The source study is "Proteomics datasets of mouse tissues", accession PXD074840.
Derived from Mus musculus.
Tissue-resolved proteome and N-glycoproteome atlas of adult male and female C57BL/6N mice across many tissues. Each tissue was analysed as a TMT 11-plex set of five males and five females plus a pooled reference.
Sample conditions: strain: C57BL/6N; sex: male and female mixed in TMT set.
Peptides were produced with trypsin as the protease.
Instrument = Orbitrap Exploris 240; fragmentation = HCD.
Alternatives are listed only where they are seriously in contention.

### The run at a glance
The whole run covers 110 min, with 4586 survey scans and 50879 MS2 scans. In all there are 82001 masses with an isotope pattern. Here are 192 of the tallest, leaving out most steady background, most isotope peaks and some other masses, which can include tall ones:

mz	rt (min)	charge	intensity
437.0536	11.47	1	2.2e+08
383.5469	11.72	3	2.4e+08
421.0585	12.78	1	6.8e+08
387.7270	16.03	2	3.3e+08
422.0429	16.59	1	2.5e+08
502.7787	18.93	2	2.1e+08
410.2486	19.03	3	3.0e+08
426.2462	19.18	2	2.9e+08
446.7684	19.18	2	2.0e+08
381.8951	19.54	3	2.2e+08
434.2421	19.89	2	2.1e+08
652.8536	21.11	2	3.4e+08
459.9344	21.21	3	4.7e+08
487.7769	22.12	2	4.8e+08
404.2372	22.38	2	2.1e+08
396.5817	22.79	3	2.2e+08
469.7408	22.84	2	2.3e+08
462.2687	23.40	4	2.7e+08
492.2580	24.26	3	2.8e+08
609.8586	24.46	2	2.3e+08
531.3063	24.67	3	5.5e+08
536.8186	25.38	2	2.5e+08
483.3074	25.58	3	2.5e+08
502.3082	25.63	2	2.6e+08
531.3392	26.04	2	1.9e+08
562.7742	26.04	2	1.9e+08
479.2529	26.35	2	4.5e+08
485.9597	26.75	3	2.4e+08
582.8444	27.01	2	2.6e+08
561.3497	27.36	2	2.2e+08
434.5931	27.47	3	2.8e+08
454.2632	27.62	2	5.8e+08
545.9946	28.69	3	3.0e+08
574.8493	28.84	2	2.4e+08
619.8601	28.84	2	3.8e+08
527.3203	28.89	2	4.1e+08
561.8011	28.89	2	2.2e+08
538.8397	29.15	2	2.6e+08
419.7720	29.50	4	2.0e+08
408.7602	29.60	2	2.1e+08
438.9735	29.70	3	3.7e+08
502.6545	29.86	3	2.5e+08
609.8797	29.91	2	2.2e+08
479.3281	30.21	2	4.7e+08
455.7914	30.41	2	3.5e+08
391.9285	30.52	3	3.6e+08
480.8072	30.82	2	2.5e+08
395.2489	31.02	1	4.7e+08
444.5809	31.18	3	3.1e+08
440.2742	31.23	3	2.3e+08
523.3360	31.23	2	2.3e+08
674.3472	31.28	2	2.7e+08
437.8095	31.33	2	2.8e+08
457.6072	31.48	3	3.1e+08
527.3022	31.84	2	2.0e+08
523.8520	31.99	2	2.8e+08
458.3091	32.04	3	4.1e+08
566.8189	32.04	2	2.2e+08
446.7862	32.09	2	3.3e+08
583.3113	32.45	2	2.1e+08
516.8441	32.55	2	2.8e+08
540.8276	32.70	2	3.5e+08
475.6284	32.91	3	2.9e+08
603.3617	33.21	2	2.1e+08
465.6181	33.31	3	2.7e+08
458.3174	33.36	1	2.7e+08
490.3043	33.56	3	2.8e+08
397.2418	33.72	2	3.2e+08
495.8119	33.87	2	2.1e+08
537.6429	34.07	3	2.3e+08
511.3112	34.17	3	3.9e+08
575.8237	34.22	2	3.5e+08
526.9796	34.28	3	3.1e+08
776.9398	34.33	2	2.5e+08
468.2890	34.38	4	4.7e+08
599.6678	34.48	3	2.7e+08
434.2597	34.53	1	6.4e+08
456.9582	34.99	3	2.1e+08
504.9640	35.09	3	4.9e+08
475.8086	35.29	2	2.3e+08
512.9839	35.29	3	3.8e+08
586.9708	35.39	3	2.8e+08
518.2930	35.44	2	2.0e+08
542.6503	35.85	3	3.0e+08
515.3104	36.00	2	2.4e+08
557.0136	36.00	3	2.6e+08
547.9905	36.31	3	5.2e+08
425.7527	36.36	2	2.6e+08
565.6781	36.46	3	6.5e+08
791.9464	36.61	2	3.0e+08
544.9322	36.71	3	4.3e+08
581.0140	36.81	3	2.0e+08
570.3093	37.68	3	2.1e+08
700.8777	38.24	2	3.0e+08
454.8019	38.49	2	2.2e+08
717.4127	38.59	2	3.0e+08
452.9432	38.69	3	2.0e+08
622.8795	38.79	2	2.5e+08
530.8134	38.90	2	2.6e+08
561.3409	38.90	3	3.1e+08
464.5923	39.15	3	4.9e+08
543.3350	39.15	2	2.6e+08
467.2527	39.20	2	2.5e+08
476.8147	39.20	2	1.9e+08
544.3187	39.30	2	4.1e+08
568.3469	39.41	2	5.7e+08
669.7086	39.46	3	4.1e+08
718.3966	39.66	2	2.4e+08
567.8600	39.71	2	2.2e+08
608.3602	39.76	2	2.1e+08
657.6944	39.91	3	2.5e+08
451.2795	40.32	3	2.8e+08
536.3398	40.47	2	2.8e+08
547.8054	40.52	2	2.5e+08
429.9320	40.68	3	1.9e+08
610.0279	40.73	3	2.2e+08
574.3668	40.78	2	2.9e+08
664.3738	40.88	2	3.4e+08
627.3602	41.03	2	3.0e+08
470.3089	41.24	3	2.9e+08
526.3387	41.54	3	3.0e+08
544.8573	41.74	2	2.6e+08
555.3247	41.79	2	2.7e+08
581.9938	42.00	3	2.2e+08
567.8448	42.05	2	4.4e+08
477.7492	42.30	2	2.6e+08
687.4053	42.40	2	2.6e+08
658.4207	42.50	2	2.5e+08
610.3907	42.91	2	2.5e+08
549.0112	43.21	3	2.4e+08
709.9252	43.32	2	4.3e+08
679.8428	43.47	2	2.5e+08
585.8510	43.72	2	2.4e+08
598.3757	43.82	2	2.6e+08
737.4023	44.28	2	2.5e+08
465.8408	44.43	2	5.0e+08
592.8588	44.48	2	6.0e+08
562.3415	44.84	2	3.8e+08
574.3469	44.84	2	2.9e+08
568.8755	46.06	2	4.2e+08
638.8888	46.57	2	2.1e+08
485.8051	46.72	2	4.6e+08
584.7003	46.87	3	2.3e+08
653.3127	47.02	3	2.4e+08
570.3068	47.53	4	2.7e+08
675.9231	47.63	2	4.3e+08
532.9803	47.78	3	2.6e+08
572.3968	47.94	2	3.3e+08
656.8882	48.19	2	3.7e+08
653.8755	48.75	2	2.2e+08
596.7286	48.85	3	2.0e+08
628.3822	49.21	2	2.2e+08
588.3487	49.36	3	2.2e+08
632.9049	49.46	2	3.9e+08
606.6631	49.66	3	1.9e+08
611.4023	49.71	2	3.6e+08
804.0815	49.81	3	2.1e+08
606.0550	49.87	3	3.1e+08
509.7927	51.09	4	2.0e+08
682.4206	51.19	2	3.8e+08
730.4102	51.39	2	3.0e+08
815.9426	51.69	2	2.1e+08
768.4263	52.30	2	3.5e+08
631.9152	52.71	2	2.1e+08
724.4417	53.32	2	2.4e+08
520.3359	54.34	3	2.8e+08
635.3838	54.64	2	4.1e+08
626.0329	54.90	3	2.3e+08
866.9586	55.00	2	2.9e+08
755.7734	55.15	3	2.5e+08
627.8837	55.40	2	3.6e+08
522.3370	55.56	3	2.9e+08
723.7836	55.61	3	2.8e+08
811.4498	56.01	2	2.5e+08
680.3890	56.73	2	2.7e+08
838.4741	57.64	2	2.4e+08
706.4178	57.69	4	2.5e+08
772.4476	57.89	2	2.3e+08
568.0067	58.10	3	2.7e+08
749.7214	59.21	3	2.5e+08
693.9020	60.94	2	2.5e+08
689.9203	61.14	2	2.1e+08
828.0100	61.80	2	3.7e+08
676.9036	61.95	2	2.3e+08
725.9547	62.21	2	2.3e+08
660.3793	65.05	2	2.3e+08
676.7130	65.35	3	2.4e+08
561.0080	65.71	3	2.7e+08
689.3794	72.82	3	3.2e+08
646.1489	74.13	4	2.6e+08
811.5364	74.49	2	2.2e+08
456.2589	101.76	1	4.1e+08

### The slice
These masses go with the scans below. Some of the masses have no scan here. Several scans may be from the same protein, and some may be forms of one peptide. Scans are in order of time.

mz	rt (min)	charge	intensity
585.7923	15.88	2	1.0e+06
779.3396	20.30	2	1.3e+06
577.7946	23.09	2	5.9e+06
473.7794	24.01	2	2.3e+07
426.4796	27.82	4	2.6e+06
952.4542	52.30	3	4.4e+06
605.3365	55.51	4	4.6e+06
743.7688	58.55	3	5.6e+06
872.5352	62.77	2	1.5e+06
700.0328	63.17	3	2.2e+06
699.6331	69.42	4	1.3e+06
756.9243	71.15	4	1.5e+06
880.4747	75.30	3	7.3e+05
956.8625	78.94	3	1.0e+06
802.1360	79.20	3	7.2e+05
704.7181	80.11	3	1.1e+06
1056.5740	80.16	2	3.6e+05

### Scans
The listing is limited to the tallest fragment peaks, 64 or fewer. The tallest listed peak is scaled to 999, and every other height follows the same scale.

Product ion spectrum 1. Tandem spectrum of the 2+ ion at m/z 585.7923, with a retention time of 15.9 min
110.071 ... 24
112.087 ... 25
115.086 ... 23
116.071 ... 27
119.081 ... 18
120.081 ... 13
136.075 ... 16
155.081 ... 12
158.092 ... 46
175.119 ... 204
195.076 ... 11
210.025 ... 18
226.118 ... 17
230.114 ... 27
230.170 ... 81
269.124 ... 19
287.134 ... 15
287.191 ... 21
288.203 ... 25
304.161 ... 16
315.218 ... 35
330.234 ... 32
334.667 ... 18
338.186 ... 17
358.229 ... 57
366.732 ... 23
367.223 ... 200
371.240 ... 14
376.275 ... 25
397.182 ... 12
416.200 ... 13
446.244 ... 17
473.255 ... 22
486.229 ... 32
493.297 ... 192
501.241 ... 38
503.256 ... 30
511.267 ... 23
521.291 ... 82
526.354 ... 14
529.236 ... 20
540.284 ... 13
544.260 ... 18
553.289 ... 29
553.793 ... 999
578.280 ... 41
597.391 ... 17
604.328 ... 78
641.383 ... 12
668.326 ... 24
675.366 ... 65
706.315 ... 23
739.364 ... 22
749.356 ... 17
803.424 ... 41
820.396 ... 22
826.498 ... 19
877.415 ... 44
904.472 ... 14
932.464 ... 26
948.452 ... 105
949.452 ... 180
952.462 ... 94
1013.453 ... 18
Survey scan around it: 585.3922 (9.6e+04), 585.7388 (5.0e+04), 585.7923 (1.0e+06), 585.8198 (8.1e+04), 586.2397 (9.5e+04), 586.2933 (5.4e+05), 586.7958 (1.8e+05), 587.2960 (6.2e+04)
Peak annotations:
mz,ion
553.793,p-CH4SO²⁺
175.119,y1
493.297,a3
521.291,b3
230.170,tag ion
604.328,b4-CH4SO
675.366,b5-CH4SO
358.229,b2
158.092,y1-NH3
803.424,b6-CH4SO
486.229,y4-NH3
330.234,a2
503.256,y4
932.464,b7-CH4SO
112.087,Imm-R-NH3
668.326,b4
820.396,y7-CH4SO
739.364,b5
287.191,b1
749.356,y6-CH4SO
136.075,Imm-Y
304.161,y2
287.134,y2-NH3
Peptide: [TMT6plex]-GAYM[Oxidation]AQER - 99%

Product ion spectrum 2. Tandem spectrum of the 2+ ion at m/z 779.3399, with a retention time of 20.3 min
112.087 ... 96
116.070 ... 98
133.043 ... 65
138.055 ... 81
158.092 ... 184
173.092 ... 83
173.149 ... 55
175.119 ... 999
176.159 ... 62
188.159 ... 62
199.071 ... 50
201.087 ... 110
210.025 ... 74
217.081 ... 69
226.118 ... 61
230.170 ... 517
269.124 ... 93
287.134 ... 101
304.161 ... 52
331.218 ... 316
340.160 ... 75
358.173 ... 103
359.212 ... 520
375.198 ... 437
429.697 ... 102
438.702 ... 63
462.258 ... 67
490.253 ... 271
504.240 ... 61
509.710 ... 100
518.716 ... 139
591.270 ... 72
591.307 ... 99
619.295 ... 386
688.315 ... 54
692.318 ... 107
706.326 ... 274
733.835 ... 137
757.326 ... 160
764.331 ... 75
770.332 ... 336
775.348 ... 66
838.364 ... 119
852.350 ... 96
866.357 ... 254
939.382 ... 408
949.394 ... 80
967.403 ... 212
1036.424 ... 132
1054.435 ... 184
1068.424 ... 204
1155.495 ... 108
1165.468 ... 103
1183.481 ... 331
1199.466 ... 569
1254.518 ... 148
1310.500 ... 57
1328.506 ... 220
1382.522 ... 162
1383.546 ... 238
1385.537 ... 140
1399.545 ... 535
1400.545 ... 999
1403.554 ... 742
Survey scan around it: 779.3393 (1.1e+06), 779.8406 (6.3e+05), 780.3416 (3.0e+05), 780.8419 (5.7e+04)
Peak annotations:
mz,ion
175.119,y1
1199.466,y10
359.212,b1
230.170,tag ion
375.198,y3
939.382,y8
619.295,b3
770.332,p-H2O²⁺
1183.481,b8
331.218,a1
706.326,b4
490.253,b2
866.357,b5
1383.546,b10
967.403,b6
1068.424,y9
158.092,y1-NH3
1054.435,b7
1254.518,b9
1036.424,b7-H2O
838.364,a5
201.087,EA internal
692.318,y6
1165.468,b8-H2O
358.173,y3-NH3
287.134,y2-NH3
852.350,y7
112.087,Imm-R-NH3
173.092,EA-CO internal
949.394,b6-H2O
591.270,y5
217.081,ES internal
462.258,a2
133.043,Imm-C(cam)
504.240,y4
688.315,b4-H2O
304.161,y2
199.071,ES-H2O internal
Peptide: [TMT6plex]-EMESC[Carbamidomethyl]TSEAER - 99%

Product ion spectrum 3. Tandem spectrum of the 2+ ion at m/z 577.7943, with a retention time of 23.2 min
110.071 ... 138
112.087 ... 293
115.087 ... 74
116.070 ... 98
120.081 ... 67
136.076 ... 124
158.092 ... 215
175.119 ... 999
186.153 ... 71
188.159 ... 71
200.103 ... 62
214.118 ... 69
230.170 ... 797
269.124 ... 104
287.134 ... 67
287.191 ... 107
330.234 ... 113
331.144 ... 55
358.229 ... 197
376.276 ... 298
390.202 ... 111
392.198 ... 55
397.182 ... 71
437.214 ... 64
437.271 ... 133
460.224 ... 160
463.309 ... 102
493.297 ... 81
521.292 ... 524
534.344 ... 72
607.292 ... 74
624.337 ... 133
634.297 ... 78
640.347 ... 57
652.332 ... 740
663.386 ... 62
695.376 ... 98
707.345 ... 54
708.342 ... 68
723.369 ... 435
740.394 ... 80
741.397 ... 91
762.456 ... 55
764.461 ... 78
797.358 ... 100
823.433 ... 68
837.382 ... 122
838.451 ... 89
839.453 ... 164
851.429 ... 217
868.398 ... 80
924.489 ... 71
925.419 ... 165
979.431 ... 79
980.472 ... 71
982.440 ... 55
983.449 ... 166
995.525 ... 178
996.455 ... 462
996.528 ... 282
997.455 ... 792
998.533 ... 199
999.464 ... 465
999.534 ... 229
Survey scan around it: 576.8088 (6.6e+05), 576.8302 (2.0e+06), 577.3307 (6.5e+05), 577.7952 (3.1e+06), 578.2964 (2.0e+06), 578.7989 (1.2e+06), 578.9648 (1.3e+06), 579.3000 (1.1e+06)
Against scan 1, this peptide measures about 16.00 Da lighter. The peaks in common include that scan's b1, b2, b3 and y1. Moved by the same mass: that scan's b4 to 652.332, b5 to 723.369.
Peak annotations:
mz,ion
175.119,y1
230.170,tag ion
652.332,b4
521.292,b3
723.369,b5
112.087,Imm-R-NH3
851.429,b6
158.092,y1-NH3
358.229,b2
624.337,a4
136.076,Imm-Y
330.234,a2
287.191,b1
797.358,y6
695.376,a5
493.297,a3
868.398,y7
634.297,y5
980.472,b7
823.433,a6
287.134,y2-NH3
331.144,MAQ internal
Peptide: [TMT6plex]-GAYMAQER - 99%

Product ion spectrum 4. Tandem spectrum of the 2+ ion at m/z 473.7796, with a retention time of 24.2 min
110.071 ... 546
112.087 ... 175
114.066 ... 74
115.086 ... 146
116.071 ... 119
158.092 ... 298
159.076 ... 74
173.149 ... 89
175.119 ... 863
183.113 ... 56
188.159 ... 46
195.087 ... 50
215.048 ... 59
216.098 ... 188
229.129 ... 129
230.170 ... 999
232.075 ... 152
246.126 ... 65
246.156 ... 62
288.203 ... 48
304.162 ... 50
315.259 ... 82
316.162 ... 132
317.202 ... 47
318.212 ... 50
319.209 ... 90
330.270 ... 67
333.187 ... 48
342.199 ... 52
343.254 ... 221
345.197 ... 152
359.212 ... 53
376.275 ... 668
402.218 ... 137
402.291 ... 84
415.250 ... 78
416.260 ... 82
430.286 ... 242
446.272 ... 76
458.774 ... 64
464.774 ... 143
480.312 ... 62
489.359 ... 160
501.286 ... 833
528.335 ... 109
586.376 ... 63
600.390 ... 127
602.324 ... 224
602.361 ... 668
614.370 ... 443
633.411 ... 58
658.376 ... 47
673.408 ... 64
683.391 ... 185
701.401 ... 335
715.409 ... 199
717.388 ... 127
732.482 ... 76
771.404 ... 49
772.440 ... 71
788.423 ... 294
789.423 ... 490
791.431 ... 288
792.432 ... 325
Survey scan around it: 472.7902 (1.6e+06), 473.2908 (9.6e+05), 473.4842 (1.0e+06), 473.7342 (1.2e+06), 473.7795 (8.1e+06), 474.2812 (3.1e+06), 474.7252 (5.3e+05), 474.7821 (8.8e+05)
Peak annotations:
mz,ion
230.170,tag ion
175.119,y1
501.286,b3
602.361,y6
614.370,b4
701.401,b5
158.092,y1-NH3
683.391,b5-H2O
112.087,Imm-R-NH3
345.197,b1
464.774,p-H2O²⁺
402.218,b2
316.162,y3-NH3
229.129,y2-NH3
446.272,y4
772.440,b6
673.408,a5
586.376,a4
246.156,y2
333.187,y3
317.202,a1
Peptide: [TMT6plex]-DGVISAR - 99%

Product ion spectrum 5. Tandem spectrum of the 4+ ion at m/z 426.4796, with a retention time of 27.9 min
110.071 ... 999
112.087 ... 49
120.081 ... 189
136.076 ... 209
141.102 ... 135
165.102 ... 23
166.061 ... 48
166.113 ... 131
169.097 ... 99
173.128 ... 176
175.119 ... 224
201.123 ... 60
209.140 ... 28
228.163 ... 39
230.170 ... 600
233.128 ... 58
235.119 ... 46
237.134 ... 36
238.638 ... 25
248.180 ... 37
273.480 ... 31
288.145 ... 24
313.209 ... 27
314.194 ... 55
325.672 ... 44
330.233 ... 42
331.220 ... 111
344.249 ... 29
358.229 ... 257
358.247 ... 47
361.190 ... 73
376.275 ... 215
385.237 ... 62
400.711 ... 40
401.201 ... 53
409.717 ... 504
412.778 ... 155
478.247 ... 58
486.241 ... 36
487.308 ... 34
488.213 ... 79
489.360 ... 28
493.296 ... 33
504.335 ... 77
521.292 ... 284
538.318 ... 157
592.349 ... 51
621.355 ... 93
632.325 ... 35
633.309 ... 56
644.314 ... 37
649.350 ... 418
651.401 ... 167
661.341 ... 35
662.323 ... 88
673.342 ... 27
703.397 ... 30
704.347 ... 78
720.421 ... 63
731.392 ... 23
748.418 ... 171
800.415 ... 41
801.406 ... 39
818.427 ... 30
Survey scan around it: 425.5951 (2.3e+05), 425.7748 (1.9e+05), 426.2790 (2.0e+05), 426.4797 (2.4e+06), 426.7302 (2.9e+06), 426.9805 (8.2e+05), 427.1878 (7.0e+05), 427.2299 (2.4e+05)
Peak annotations:
mz,ion
110.071,Imm-H
230.170,tag ion
409.717,y7²⁺
649.350,b3
521.292,b2
358.229,b1
175.119,y1
136.076,Imm-Y
120.081,Imm-F
748.418,b4
141.102,PA-CO internal
166.113,y2²⁺
331.220,y2
169.097,PA internal
621.355,a3
488.213,PAFGD internal
704.347,y6-NH3
361.190,y6²⁺
720.421,a4
478.247,y8²⁺
633.309,y5-NH3
314.194,y2-NH3
401.201,y7-NH3²⁺
112.087,Imm-R-NH3
235.119,HP internal
325.672,y5²⁺
330.233,a1
800.415,y7-H2O
400.711,y7-H2O²⁺
801.406,y7-NH3
644.314,PAFGDR internal
237.134,VH internal
486.241,y4-NH3
632.325,b3-NH3
493.296,a2
273.480,y7³⁺
818.427,y7
209.140,VH-CO internal
313.209,y2-H2O
673.342,y11²⁺
731.392,b4-NH3
Peptide: [TMT6plex]-QYQVHPAFGDRR - 99%

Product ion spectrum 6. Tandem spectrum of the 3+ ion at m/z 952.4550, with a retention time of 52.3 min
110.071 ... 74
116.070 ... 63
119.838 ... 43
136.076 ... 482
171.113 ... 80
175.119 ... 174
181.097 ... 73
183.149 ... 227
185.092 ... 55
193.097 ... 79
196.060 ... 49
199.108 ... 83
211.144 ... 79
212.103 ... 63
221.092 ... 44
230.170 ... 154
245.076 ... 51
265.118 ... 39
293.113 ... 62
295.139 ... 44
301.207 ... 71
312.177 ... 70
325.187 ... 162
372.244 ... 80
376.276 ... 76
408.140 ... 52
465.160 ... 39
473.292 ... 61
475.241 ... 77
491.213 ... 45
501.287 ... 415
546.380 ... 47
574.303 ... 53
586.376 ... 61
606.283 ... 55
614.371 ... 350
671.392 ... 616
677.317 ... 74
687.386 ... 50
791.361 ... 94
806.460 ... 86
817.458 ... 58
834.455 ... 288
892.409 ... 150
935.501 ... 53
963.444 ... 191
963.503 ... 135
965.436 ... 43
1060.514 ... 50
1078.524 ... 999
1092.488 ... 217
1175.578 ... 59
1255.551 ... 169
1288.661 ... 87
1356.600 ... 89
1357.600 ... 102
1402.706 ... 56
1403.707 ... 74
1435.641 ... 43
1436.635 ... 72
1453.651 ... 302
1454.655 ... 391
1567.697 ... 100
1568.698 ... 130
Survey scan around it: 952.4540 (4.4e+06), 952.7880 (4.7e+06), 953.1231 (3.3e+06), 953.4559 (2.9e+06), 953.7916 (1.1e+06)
Peak annotations:
mz,ion
1078.524,b8
671.392,b5
136.076,Imm-Y
501.287,b3
1454.655,y12 iso1
614.371,b4
1453.651,y12
834.455,b6
183.149,PI-CO internal
1092.488,y9
963.444,y8
175.119,y1
1255.551,y10
325.187,PIN internal
230.170,tag ion
892.409,y7
963.503,b7
1568.698,y13 iso1
1357.600,y11 iso1
1567.697,y13
791.361,y6
1356.600,y11
1288.661,b10
806.460,a6
199.108,PT internal
372.244,b2
171.113,IG internal
193.097,GY-CO internal
211.144,PI internal
475.241,y3
677.317,y5
1403.707,b11 iso1
110.071,Imm-H
181.097,PT-H2O internal
1436.635,y12-NH3
301.207,b1
312.177,y2
212.103,NP internal
293.113,YE internal
473.292,a3
586.376,a4
1175.578,b9
1402.706,b11
606.283,y4
935.501,a7
408.140,YED internal
245.076,ED internal
1060.514,b8-H2O
491.213,PTYE internal
221.092,GY internal
1435.641,y12-H2O
265.118,TY internal
465.160,GYED internal
Peptide: [TMT6plex]-AAEIGYEDPINPTYEATNAMYHR - 99%

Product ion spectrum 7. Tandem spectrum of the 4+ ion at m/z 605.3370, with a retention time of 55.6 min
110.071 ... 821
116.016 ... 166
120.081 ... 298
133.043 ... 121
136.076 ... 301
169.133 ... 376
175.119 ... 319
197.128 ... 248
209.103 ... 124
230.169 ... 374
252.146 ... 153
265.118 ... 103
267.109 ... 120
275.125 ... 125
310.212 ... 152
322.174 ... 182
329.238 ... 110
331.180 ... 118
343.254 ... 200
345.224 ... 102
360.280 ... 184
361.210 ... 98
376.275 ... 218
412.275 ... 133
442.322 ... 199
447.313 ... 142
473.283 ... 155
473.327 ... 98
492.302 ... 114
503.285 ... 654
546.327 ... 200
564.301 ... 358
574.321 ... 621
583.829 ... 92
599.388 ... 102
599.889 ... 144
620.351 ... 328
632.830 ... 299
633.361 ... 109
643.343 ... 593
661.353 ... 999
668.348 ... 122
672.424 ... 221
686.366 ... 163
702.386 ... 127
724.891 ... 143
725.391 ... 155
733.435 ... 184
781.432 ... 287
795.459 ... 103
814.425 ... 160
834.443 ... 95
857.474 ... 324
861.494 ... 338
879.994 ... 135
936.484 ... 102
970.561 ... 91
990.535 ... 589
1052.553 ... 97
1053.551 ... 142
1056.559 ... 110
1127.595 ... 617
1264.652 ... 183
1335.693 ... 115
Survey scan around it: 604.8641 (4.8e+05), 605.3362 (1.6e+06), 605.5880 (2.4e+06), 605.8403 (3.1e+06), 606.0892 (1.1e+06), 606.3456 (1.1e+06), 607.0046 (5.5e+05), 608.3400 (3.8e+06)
Peak annotations:
mz,ion
661.353,b4
110.071,Imm-H
503.285,b2
574.321,b3
1127.595,y9
643.343,b4-H2O
990.535,y8
169.133,PV-CO internal
230.169,tag ion
564.301,y9²⁺
861.494,y7
620.351,y5
857.474,b6
175.119,y1
632.830,y10²⁺
120.081,Imm-F
781.432,y13²⁺
197.128,PV internal
343.254,b1
546.327,a3
733.435,y6
1264.652,y10
473.283,y4
725.391,y12²⁺ iso1
310.212,PVL internal
724.891,y12²⁺
275.125,HH internal
209.103,AH internal
668.348,y11²⁺
133.043,Imm-C(cam)
267.109,HE internal
1335.693,y11
633.361,a4
345.224,y3
834.443,b13-H2O²⁺
970.561,b7
Peptide: [TMT6plex]-LC[Carbamidomethyl]ASPVLLAHHEQLFQVAR - 99%

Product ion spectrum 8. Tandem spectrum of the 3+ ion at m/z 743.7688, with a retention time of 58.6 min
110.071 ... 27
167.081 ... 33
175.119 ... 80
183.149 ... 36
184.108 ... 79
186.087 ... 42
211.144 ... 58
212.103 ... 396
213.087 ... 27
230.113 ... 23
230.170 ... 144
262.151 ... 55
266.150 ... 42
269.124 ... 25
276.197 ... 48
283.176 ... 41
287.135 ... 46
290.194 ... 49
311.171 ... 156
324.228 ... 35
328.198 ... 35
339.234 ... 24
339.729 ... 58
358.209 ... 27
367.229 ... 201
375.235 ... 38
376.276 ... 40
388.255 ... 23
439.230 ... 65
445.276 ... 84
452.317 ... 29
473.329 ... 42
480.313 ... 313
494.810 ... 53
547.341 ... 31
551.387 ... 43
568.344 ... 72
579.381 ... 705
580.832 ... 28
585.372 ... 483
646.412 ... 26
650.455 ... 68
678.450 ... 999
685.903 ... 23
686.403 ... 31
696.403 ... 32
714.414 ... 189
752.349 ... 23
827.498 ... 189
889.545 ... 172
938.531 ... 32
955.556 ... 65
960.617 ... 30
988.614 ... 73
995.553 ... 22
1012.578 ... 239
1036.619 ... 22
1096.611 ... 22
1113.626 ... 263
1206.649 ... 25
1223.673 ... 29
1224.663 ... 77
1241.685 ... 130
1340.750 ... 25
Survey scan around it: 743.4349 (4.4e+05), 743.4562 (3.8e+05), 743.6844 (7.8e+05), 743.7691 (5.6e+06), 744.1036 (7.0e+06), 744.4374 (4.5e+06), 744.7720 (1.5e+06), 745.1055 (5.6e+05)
Peak annotations:
mz,ion
678.450,b4
579.381,b3
585.372,y5
212.103,PN internal
480.313,b2
1113.626,y10
1012.578,y9
367.229,b1
714.414,y6
827.498,y7
889.545,b6
311.171,VPN internal
230.170,tag ion
1241.685,y11
445.276,b6²⁺
175.119,y1
184.108,PN-CO internal
1224.663,y11-NH3
988.614,b7
568.344,y5-NH3
650.455,a4
439.230,PNVQ internal
955.556,y8
211.144,PL internal
339.729,b4²⁺
262.151,y2
494.810,b7²⁺
290.194,b3²⁺
287.135,QTG internal
551.387,a3
186.087,GQ internal
375.235,y3
183.149,PL-CO internal
324.228,PLL internal
938.531,y8-NH3
696.403,y6-H2O
960.617,a7
1223.673,y11-H2O
452.317,a2
358.209,y3-NH3
110.071,Imm-H
269.124,QTG-H2O internal
1340.750,y12
339.234,a1
388.255,b5²⁺
230.113,QT internal
995.553,y9-NH3
Peptide: [TMT6plex]-HLVVPNVQTGQLEPLLSR - 99%

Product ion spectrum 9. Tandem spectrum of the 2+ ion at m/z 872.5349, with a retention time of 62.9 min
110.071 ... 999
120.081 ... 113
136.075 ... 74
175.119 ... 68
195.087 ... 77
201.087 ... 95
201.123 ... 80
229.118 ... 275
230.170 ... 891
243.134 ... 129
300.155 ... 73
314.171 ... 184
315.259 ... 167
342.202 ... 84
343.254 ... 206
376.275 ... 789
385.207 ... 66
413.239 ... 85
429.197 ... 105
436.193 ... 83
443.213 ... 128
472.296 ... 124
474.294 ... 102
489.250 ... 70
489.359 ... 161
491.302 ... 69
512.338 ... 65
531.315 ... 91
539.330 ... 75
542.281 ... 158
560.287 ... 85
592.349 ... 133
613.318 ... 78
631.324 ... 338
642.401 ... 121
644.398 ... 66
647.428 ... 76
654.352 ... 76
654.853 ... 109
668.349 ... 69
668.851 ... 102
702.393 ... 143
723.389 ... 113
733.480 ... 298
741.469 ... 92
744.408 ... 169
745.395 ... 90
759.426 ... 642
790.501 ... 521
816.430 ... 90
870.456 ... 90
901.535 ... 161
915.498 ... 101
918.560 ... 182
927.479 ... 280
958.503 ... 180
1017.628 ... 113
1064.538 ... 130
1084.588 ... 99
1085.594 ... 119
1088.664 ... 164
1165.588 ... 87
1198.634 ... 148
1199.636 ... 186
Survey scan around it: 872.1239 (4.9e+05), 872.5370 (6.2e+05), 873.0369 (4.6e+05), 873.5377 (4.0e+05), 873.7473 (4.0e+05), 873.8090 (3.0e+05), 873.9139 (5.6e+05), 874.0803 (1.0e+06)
Peak annotations:
mz,ion
230.170,tag ion
376.275,y1
343.254,b1
315.259,a1
472.296,b2
642.401,b4
741.469,b5
647.428,y4
Peptide: [TMT6plex]-LEVAVLQDSIAK[TMT6plex] - 90%

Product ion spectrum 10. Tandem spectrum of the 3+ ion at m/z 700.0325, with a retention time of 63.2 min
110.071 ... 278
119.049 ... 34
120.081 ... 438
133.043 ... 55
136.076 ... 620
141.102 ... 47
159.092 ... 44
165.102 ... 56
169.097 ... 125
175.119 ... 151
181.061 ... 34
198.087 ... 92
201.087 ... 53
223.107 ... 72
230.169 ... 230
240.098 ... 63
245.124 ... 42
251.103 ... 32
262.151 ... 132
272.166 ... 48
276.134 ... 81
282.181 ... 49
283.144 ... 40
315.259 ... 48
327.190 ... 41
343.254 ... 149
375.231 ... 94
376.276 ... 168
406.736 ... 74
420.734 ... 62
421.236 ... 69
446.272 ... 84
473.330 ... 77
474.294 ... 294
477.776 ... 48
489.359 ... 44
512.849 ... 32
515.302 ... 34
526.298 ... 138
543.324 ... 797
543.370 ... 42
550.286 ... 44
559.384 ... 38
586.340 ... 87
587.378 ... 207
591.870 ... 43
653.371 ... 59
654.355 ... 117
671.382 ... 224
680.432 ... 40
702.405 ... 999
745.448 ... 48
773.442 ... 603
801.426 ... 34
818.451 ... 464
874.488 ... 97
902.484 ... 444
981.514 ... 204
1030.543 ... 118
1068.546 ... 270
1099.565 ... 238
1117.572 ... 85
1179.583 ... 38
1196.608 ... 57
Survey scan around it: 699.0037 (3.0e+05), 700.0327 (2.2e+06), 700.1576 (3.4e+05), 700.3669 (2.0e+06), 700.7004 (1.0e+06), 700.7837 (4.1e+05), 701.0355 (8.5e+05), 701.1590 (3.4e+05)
Peak annotations:
mz,ion
702.405,b4
543.324,y5
136.076,Imm-Y
773.442,b5
818.451,y7
902.484,b6
120.081,Imm-F
474.294,b2
1068.546,y9
1099.565,b8-H2O
230.169,tag ion
671.382,y6
587.378,b3
981.514,y8
175.119,y1
343.254,b1
526.298,y5-NH3
262.151,y2
169.097,PA internal
1030.543,b7
654.355,y6-NH3
874.488,a6
375.231,y3
1117.572,b8
446.272,y4
276.134,FQ internal
223.107,SY-CO internal
653.371,y6-H2O
1196.608,y10
201.087,AE internal
282.181,PAI internal
745.448,a5
315.259,a1
272.166,y5²⁺
141.102,PA-CO internal
245.124,y2-NH3
327.190,y6-H2O²⁺
1179.583,y10-NH3
559.384,a3
801.426,y7-NH3
251.103,SY internal
Peptide: [TMT6plex]-LMIDAEQSYFQPAISR - 99%

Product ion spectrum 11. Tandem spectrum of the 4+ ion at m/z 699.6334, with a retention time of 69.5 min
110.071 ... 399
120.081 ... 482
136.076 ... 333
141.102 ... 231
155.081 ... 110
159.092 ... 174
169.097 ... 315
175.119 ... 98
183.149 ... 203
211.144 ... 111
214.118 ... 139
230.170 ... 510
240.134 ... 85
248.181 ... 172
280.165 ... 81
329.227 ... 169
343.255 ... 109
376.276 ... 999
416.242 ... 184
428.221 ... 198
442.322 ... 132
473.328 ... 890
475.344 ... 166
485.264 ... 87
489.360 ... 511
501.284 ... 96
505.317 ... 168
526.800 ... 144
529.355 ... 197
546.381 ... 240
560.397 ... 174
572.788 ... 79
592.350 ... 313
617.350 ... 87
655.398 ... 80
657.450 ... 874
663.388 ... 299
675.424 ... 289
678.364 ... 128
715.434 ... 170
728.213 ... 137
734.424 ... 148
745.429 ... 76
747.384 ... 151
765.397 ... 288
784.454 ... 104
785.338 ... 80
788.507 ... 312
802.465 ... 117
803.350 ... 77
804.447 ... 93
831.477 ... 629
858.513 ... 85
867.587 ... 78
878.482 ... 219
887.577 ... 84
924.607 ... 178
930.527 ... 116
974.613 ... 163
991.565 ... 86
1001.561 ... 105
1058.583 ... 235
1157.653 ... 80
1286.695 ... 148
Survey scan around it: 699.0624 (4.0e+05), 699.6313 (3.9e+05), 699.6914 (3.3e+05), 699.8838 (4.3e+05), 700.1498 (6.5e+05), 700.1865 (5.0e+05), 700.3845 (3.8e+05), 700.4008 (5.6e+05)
Peak annotations:
mz,ion
376.276,y1
489.360,y2
230.170,tag ion
120.081,Imm-F
136.076,Imm-Y
804.447,b11²⁺
617.350,b8²⁺
Peptide: RFNVDK[TMT6plex]PFIFNTFQC[Carbamidomethyl]YLK[TMT6plex] - 60%

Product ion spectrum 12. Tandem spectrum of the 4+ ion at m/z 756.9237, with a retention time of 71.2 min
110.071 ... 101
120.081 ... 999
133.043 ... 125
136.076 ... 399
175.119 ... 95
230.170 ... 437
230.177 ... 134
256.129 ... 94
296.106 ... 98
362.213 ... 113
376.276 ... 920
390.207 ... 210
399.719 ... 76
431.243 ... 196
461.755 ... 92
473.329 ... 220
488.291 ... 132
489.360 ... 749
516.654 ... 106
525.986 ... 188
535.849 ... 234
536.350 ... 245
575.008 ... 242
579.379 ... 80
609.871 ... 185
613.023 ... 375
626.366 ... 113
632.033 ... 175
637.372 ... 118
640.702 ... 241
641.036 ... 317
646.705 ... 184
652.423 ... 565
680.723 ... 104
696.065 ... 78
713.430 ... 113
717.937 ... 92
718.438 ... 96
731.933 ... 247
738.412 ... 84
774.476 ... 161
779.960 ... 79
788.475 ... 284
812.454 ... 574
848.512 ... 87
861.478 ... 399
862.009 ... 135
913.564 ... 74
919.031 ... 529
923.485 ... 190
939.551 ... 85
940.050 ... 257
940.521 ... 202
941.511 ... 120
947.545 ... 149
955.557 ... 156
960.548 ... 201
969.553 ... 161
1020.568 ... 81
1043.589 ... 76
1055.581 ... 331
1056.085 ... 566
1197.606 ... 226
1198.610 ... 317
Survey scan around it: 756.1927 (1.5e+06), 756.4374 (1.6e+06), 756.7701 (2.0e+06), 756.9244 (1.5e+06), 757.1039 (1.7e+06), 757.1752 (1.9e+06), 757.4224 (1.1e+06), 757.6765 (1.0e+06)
Peak annotations:
mz,ion
120.081,Imm-F
376.276,y1
489.360,y2
812.454,y4
652.423,y3
919.031,b11²⁺
230.170,tag ion
136.076,Imm-Y
861.478,b5
613.023,b11³⁺
788.475,b9²⁺
731.933,b8²⁺
575.008,b10³⁺
940.521,y5
960.548,b12-H2O²⁺
431.243,b5²⁺
923.485,y5-NH3
525.986,b9³⁺
609.871,b6²⁺
646.705,b12³⁺
969.553,b12²⁺
862.009,b10²⁺
488.291,b8³⁺
133.043,Imm-C(cam)
738.412,b14³⁺
779.960,b9-NH3²⁺
Peptide: [TMT6plex]-RFNVDK[TMT6plex]PFIFNTFQC[Carbamidomethyl]YLK[TMT6plex] - 99%

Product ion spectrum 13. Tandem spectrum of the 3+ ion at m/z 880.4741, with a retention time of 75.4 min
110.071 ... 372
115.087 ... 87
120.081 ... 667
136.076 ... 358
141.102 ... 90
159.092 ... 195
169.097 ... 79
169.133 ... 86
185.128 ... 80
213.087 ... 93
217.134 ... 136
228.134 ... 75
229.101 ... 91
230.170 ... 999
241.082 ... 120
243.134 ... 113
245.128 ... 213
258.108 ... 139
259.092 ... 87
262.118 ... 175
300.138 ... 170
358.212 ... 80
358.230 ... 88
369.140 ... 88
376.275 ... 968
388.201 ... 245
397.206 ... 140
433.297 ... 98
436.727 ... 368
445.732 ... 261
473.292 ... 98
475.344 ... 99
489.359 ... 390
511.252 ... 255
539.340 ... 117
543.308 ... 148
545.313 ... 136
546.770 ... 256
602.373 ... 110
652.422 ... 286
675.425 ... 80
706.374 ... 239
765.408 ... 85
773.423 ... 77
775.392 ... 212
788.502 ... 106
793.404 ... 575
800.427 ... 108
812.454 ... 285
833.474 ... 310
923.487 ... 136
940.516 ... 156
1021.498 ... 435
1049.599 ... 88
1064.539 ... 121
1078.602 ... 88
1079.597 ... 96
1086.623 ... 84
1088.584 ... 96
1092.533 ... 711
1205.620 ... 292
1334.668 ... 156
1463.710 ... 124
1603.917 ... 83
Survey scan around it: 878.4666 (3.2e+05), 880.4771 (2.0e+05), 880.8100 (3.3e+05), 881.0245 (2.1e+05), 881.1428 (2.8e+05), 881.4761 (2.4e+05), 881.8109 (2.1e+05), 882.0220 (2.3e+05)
Relative to scan 12, this peptide measures about 385.27 Da lighter. Recurring here: scan 12's y1, y2, y3, y4 and y5.
Peak annotations:
mz,ion
230.170,tag ion
376.275,y1
120.081,Imm-F
489.359,y2
136.076,Imm-Y
833.474,b5
652.422,y3
812.454,y4
262.118,b2
940.516,y5
923.487,y5-NH3
358.212,PFI internal
Peptide: FNVDK[TMT6plex]PFIFNTFQC[Carbamidomethyl]YLK[TMT6plex] - 90%

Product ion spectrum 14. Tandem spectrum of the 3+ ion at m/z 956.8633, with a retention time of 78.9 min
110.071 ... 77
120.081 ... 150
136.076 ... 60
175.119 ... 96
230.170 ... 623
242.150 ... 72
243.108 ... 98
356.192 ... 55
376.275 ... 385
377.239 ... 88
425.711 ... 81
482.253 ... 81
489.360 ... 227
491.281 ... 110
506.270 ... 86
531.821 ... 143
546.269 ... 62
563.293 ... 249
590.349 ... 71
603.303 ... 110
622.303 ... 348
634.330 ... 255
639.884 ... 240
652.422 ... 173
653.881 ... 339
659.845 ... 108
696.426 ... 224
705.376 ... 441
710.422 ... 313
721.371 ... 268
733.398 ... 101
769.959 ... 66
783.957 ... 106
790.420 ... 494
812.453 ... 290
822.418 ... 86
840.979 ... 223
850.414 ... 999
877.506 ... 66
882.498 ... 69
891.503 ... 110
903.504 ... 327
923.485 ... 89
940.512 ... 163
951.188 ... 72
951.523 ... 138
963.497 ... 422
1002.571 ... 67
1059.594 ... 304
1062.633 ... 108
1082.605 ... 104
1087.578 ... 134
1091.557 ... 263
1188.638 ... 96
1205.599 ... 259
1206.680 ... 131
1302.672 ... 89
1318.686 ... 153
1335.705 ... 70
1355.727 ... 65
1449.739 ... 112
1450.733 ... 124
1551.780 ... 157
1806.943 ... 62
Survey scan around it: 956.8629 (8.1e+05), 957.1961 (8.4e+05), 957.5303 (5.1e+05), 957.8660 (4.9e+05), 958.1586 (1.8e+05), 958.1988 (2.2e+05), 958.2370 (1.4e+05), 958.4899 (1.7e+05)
Compared with scan 13, this peptide measures about 229.17 Da heavier. Shared peaks include that scan's y1, y2, y3, y4 and y5. Moved by the same mass: that scan's b2 to 491.281, b5 to 1062.633.
Peak annotations:
mz,ion
230.170,tag ion
705.376,b4
376.275,y1
653.881,b7²⁺
710.422,b8²⁺
812.453,y4
489.360,y2
840.979,b10²⁺
652.422,y3
940.512,y5
120.081,Imm-F
531.821,b5²⁺
951.523,p-NH3³⁺ iso1
1087.578,y6
1449.739,y9
491.281,b2
891.503,b11²⁺
1062.633,b5
783.957,b9²⁺
1082.605,y13²⁺
1188.638,y7
923.485,y5-NH3
1302.672,y8
377.239,b1
951.188,p-NH3³⁺
590.349,b3
882.498,b11-H2O²⁺
1806.943,y12
136.076,Imm-Y
Peptide: [TMT6plex]-FNVDK[TMT6plex]PFIFNTFQC[Carbamidomethyl]YLK[TMT6plex] - 99%
Another precursor seems to contribute: [TMT6plex]-GGYDVEIQNITDEFGVLGVAGPYAR [z=3] - y1 175.119, y4 506.270, y5 563.293, b4 622.303, y6 634.330, b5 721.371, y7 733.398, y8 790.420, b6 850.414, y9 903.504, b7 963.497, y10 1002.571, y11 1059.594, b8 1091.557, b9 1205.599, b10 1318.686, y13 1335.705, y14 1450.733, y15 1551.780

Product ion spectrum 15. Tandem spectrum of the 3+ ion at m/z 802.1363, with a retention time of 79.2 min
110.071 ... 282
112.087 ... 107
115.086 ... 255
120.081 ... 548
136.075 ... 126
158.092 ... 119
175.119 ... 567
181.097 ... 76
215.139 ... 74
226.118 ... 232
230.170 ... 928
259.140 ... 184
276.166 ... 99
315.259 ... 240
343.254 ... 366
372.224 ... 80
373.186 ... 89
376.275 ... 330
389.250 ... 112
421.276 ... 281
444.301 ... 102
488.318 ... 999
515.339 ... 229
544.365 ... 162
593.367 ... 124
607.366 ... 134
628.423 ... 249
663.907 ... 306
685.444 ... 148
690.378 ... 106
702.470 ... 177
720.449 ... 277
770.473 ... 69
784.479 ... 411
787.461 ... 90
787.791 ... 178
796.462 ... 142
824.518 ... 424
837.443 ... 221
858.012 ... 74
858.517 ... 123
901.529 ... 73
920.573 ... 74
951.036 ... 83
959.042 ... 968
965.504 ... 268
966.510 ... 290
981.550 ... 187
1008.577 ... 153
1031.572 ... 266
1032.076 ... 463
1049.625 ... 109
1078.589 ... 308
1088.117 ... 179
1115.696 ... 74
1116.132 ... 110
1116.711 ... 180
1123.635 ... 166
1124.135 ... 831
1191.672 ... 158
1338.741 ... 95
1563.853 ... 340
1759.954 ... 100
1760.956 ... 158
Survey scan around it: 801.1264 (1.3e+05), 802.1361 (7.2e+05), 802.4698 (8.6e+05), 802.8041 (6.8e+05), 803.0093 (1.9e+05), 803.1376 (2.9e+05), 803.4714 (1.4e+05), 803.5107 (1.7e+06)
Peak annotations:
mz,ion
488.318,y4
959.042,b15²⁺
230.170,tag ion
175.119,y1
120.081,Imm-F
1032.076,y18²⁺ iso1
824.518,b6-NH3
784.479,b12²⁺
343.254,b1
1563.853,y13
1078.589,y9
663.907,b10²⁺
966.510,y8 iso1
421.276,b6²⁺
720.449,b11²⁺
965.504,y8
1031.572,y18²⁺
628.423,b4
315.259,a1
226.118,PQ internal
515.339,b3
837.443,y7
259.140,y2-NH3
1760.956,y15-NH3 iso1
1191.672,y10
1008.577,b16²⁺
685.444,b5
796.462,p-NH3³⁺
607.366,b9²⁺
858.517,b13²⁺ iso1
158.092,y1-NH3
389.250,y3
1049.625,b8-NH3
112.087,Imm-R-NH3
690.378,y6
444.301,b2
1759.954,y15-NH3
276.166,y2
1338.741,y11
373.186,PQF internal
372.224,y3-NH3
858.012,b13²⁺
215.139,LT internal
901.529,b14²⁺
Peptide: [TMT6plex]-LTALGRPQFLLQFSDVLTR - 99%

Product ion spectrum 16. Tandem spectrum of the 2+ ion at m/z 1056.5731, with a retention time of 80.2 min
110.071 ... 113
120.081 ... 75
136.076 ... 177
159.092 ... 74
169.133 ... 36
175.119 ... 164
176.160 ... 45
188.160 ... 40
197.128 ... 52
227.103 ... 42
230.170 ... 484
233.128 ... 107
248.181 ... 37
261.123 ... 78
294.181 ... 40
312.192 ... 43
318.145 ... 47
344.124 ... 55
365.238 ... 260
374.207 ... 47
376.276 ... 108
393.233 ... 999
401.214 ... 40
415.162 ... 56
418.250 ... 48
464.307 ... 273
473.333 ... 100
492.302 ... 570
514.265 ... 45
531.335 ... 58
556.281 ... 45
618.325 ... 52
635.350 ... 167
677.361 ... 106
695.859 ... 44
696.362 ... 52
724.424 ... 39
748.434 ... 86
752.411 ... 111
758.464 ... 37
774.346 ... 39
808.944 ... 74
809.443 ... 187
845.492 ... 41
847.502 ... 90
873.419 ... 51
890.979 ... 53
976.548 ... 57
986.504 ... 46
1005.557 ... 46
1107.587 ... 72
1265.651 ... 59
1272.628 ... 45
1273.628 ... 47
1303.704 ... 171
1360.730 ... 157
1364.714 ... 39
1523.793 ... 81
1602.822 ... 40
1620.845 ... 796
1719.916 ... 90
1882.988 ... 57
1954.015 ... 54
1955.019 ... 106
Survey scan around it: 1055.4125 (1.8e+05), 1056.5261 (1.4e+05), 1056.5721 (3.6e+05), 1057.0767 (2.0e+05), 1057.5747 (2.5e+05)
Peak annotations:
mz,ion
393.233,b1
1620.845,y14
492.302,b2
230.170,tag ion
464.307,a2
365.238,a1
809.443,b5
136.076,Imm-Y
1303.704,y11
635.350,y5
175.119,y1
1360.730,y12
752.411,b4
233.128,PY-CO internal
847.502,y7
1719.916,y15
748.434,y6
1523.793,y13
261.123,PY internal
1107.587,y9
1265.651,b9
976.548,y8
618.325,y5-NH3
197.128,VP internal
374.207,LPY internal
318.145,PYG internal
1005.557,b7
514.265,PYGPV internal
556.281,PVMEV internal
1602.822,y14-H2O
724.424,a4
1364.714,b10
169.133,VP-CO internal
Peptide: [TMT6plex]-YVPYGPVMEVLPYLSR - 99%

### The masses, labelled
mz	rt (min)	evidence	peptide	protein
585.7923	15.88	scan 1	[TMT6plex]-GAYM[Oxidation]AQER	Prodh
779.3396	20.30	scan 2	[TMT6plex]-EMESC[Carbamidomethyl]TSEAER	Prodh
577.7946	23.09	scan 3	[TMT6plex]-GAYMAQER	Prodh
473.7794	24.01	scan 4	[TMT6plex]-DGVISAR	Prodh
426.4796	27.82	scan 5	[TMT6plex]-QYQVHPAFGDRR	Prodh
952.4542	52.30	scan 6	[TMT6plex]-AAEIGYEDPINPTYEATNAMYHR	Prodh
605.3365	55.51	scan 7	[TMT6plex]-LC[Carbamidomethyl]ASPVLLAHHEQLFQVAR	Prodh
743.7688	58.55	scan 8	[TMT6plex]-HLVVPNVQTGQLEPLLSR	Prodh
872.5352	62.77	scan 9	[TMT6plex]-LEVAVLQDSIAK[TMT6plex]	Prodh
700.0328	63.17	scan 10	[TMT6plex]-LMIDAEQSYFQPAISR	Prodh
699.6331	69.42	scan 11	RFNVDK[TMT6plex]PFIFNTFQC[Carbamidomethyl]YLK[TMT6plex] (uncertain)	Prodh, if the peptide is right
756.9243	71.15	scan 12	[TMT6plex]-RFNVDK[TMT6plex]PFIFNTFQC[Carbamidomethyl]YLK[TMT6plex]	Prodh
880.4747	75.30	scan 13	FNVDK[TMT6plex]PFIFNTFQC[Carbamidomethyl]YLK[TMT6plex]	Prodh
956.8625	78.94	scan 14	[TMT6plex]-FNVDK[TMT6plex]PFIFNTFQC[Carbamidomethyl]YLK[TMT6plex]	Prodh
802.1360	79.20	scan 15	[TMT6plex]-LTALGRPQFLLQFSDVLTR	Prodh
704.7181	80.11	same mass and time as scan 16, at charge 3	[TMT6plex]-YVPYGPVMEVLPYLSR	Prodh
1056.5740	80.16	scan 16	[TMT6plex]-YVPYGPVMEVLPYLSR	Prodh

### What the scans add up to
- Scans 1, 2, 3, 4, 5, 6, 7, 8, 9, 10, 12, 13, 14, 15 and 16: 13 peptides of Proline dehydrogenase 1, mitochondrial (Prodh, Q9WU79). These scans cover residues 78-96, 158-168, 179-197, 234-252, 276-287, 329-346, 376-391, 399-416, 443-450, 453-475 and 547-562 of its 599 residues. Scan 11 may belong here too.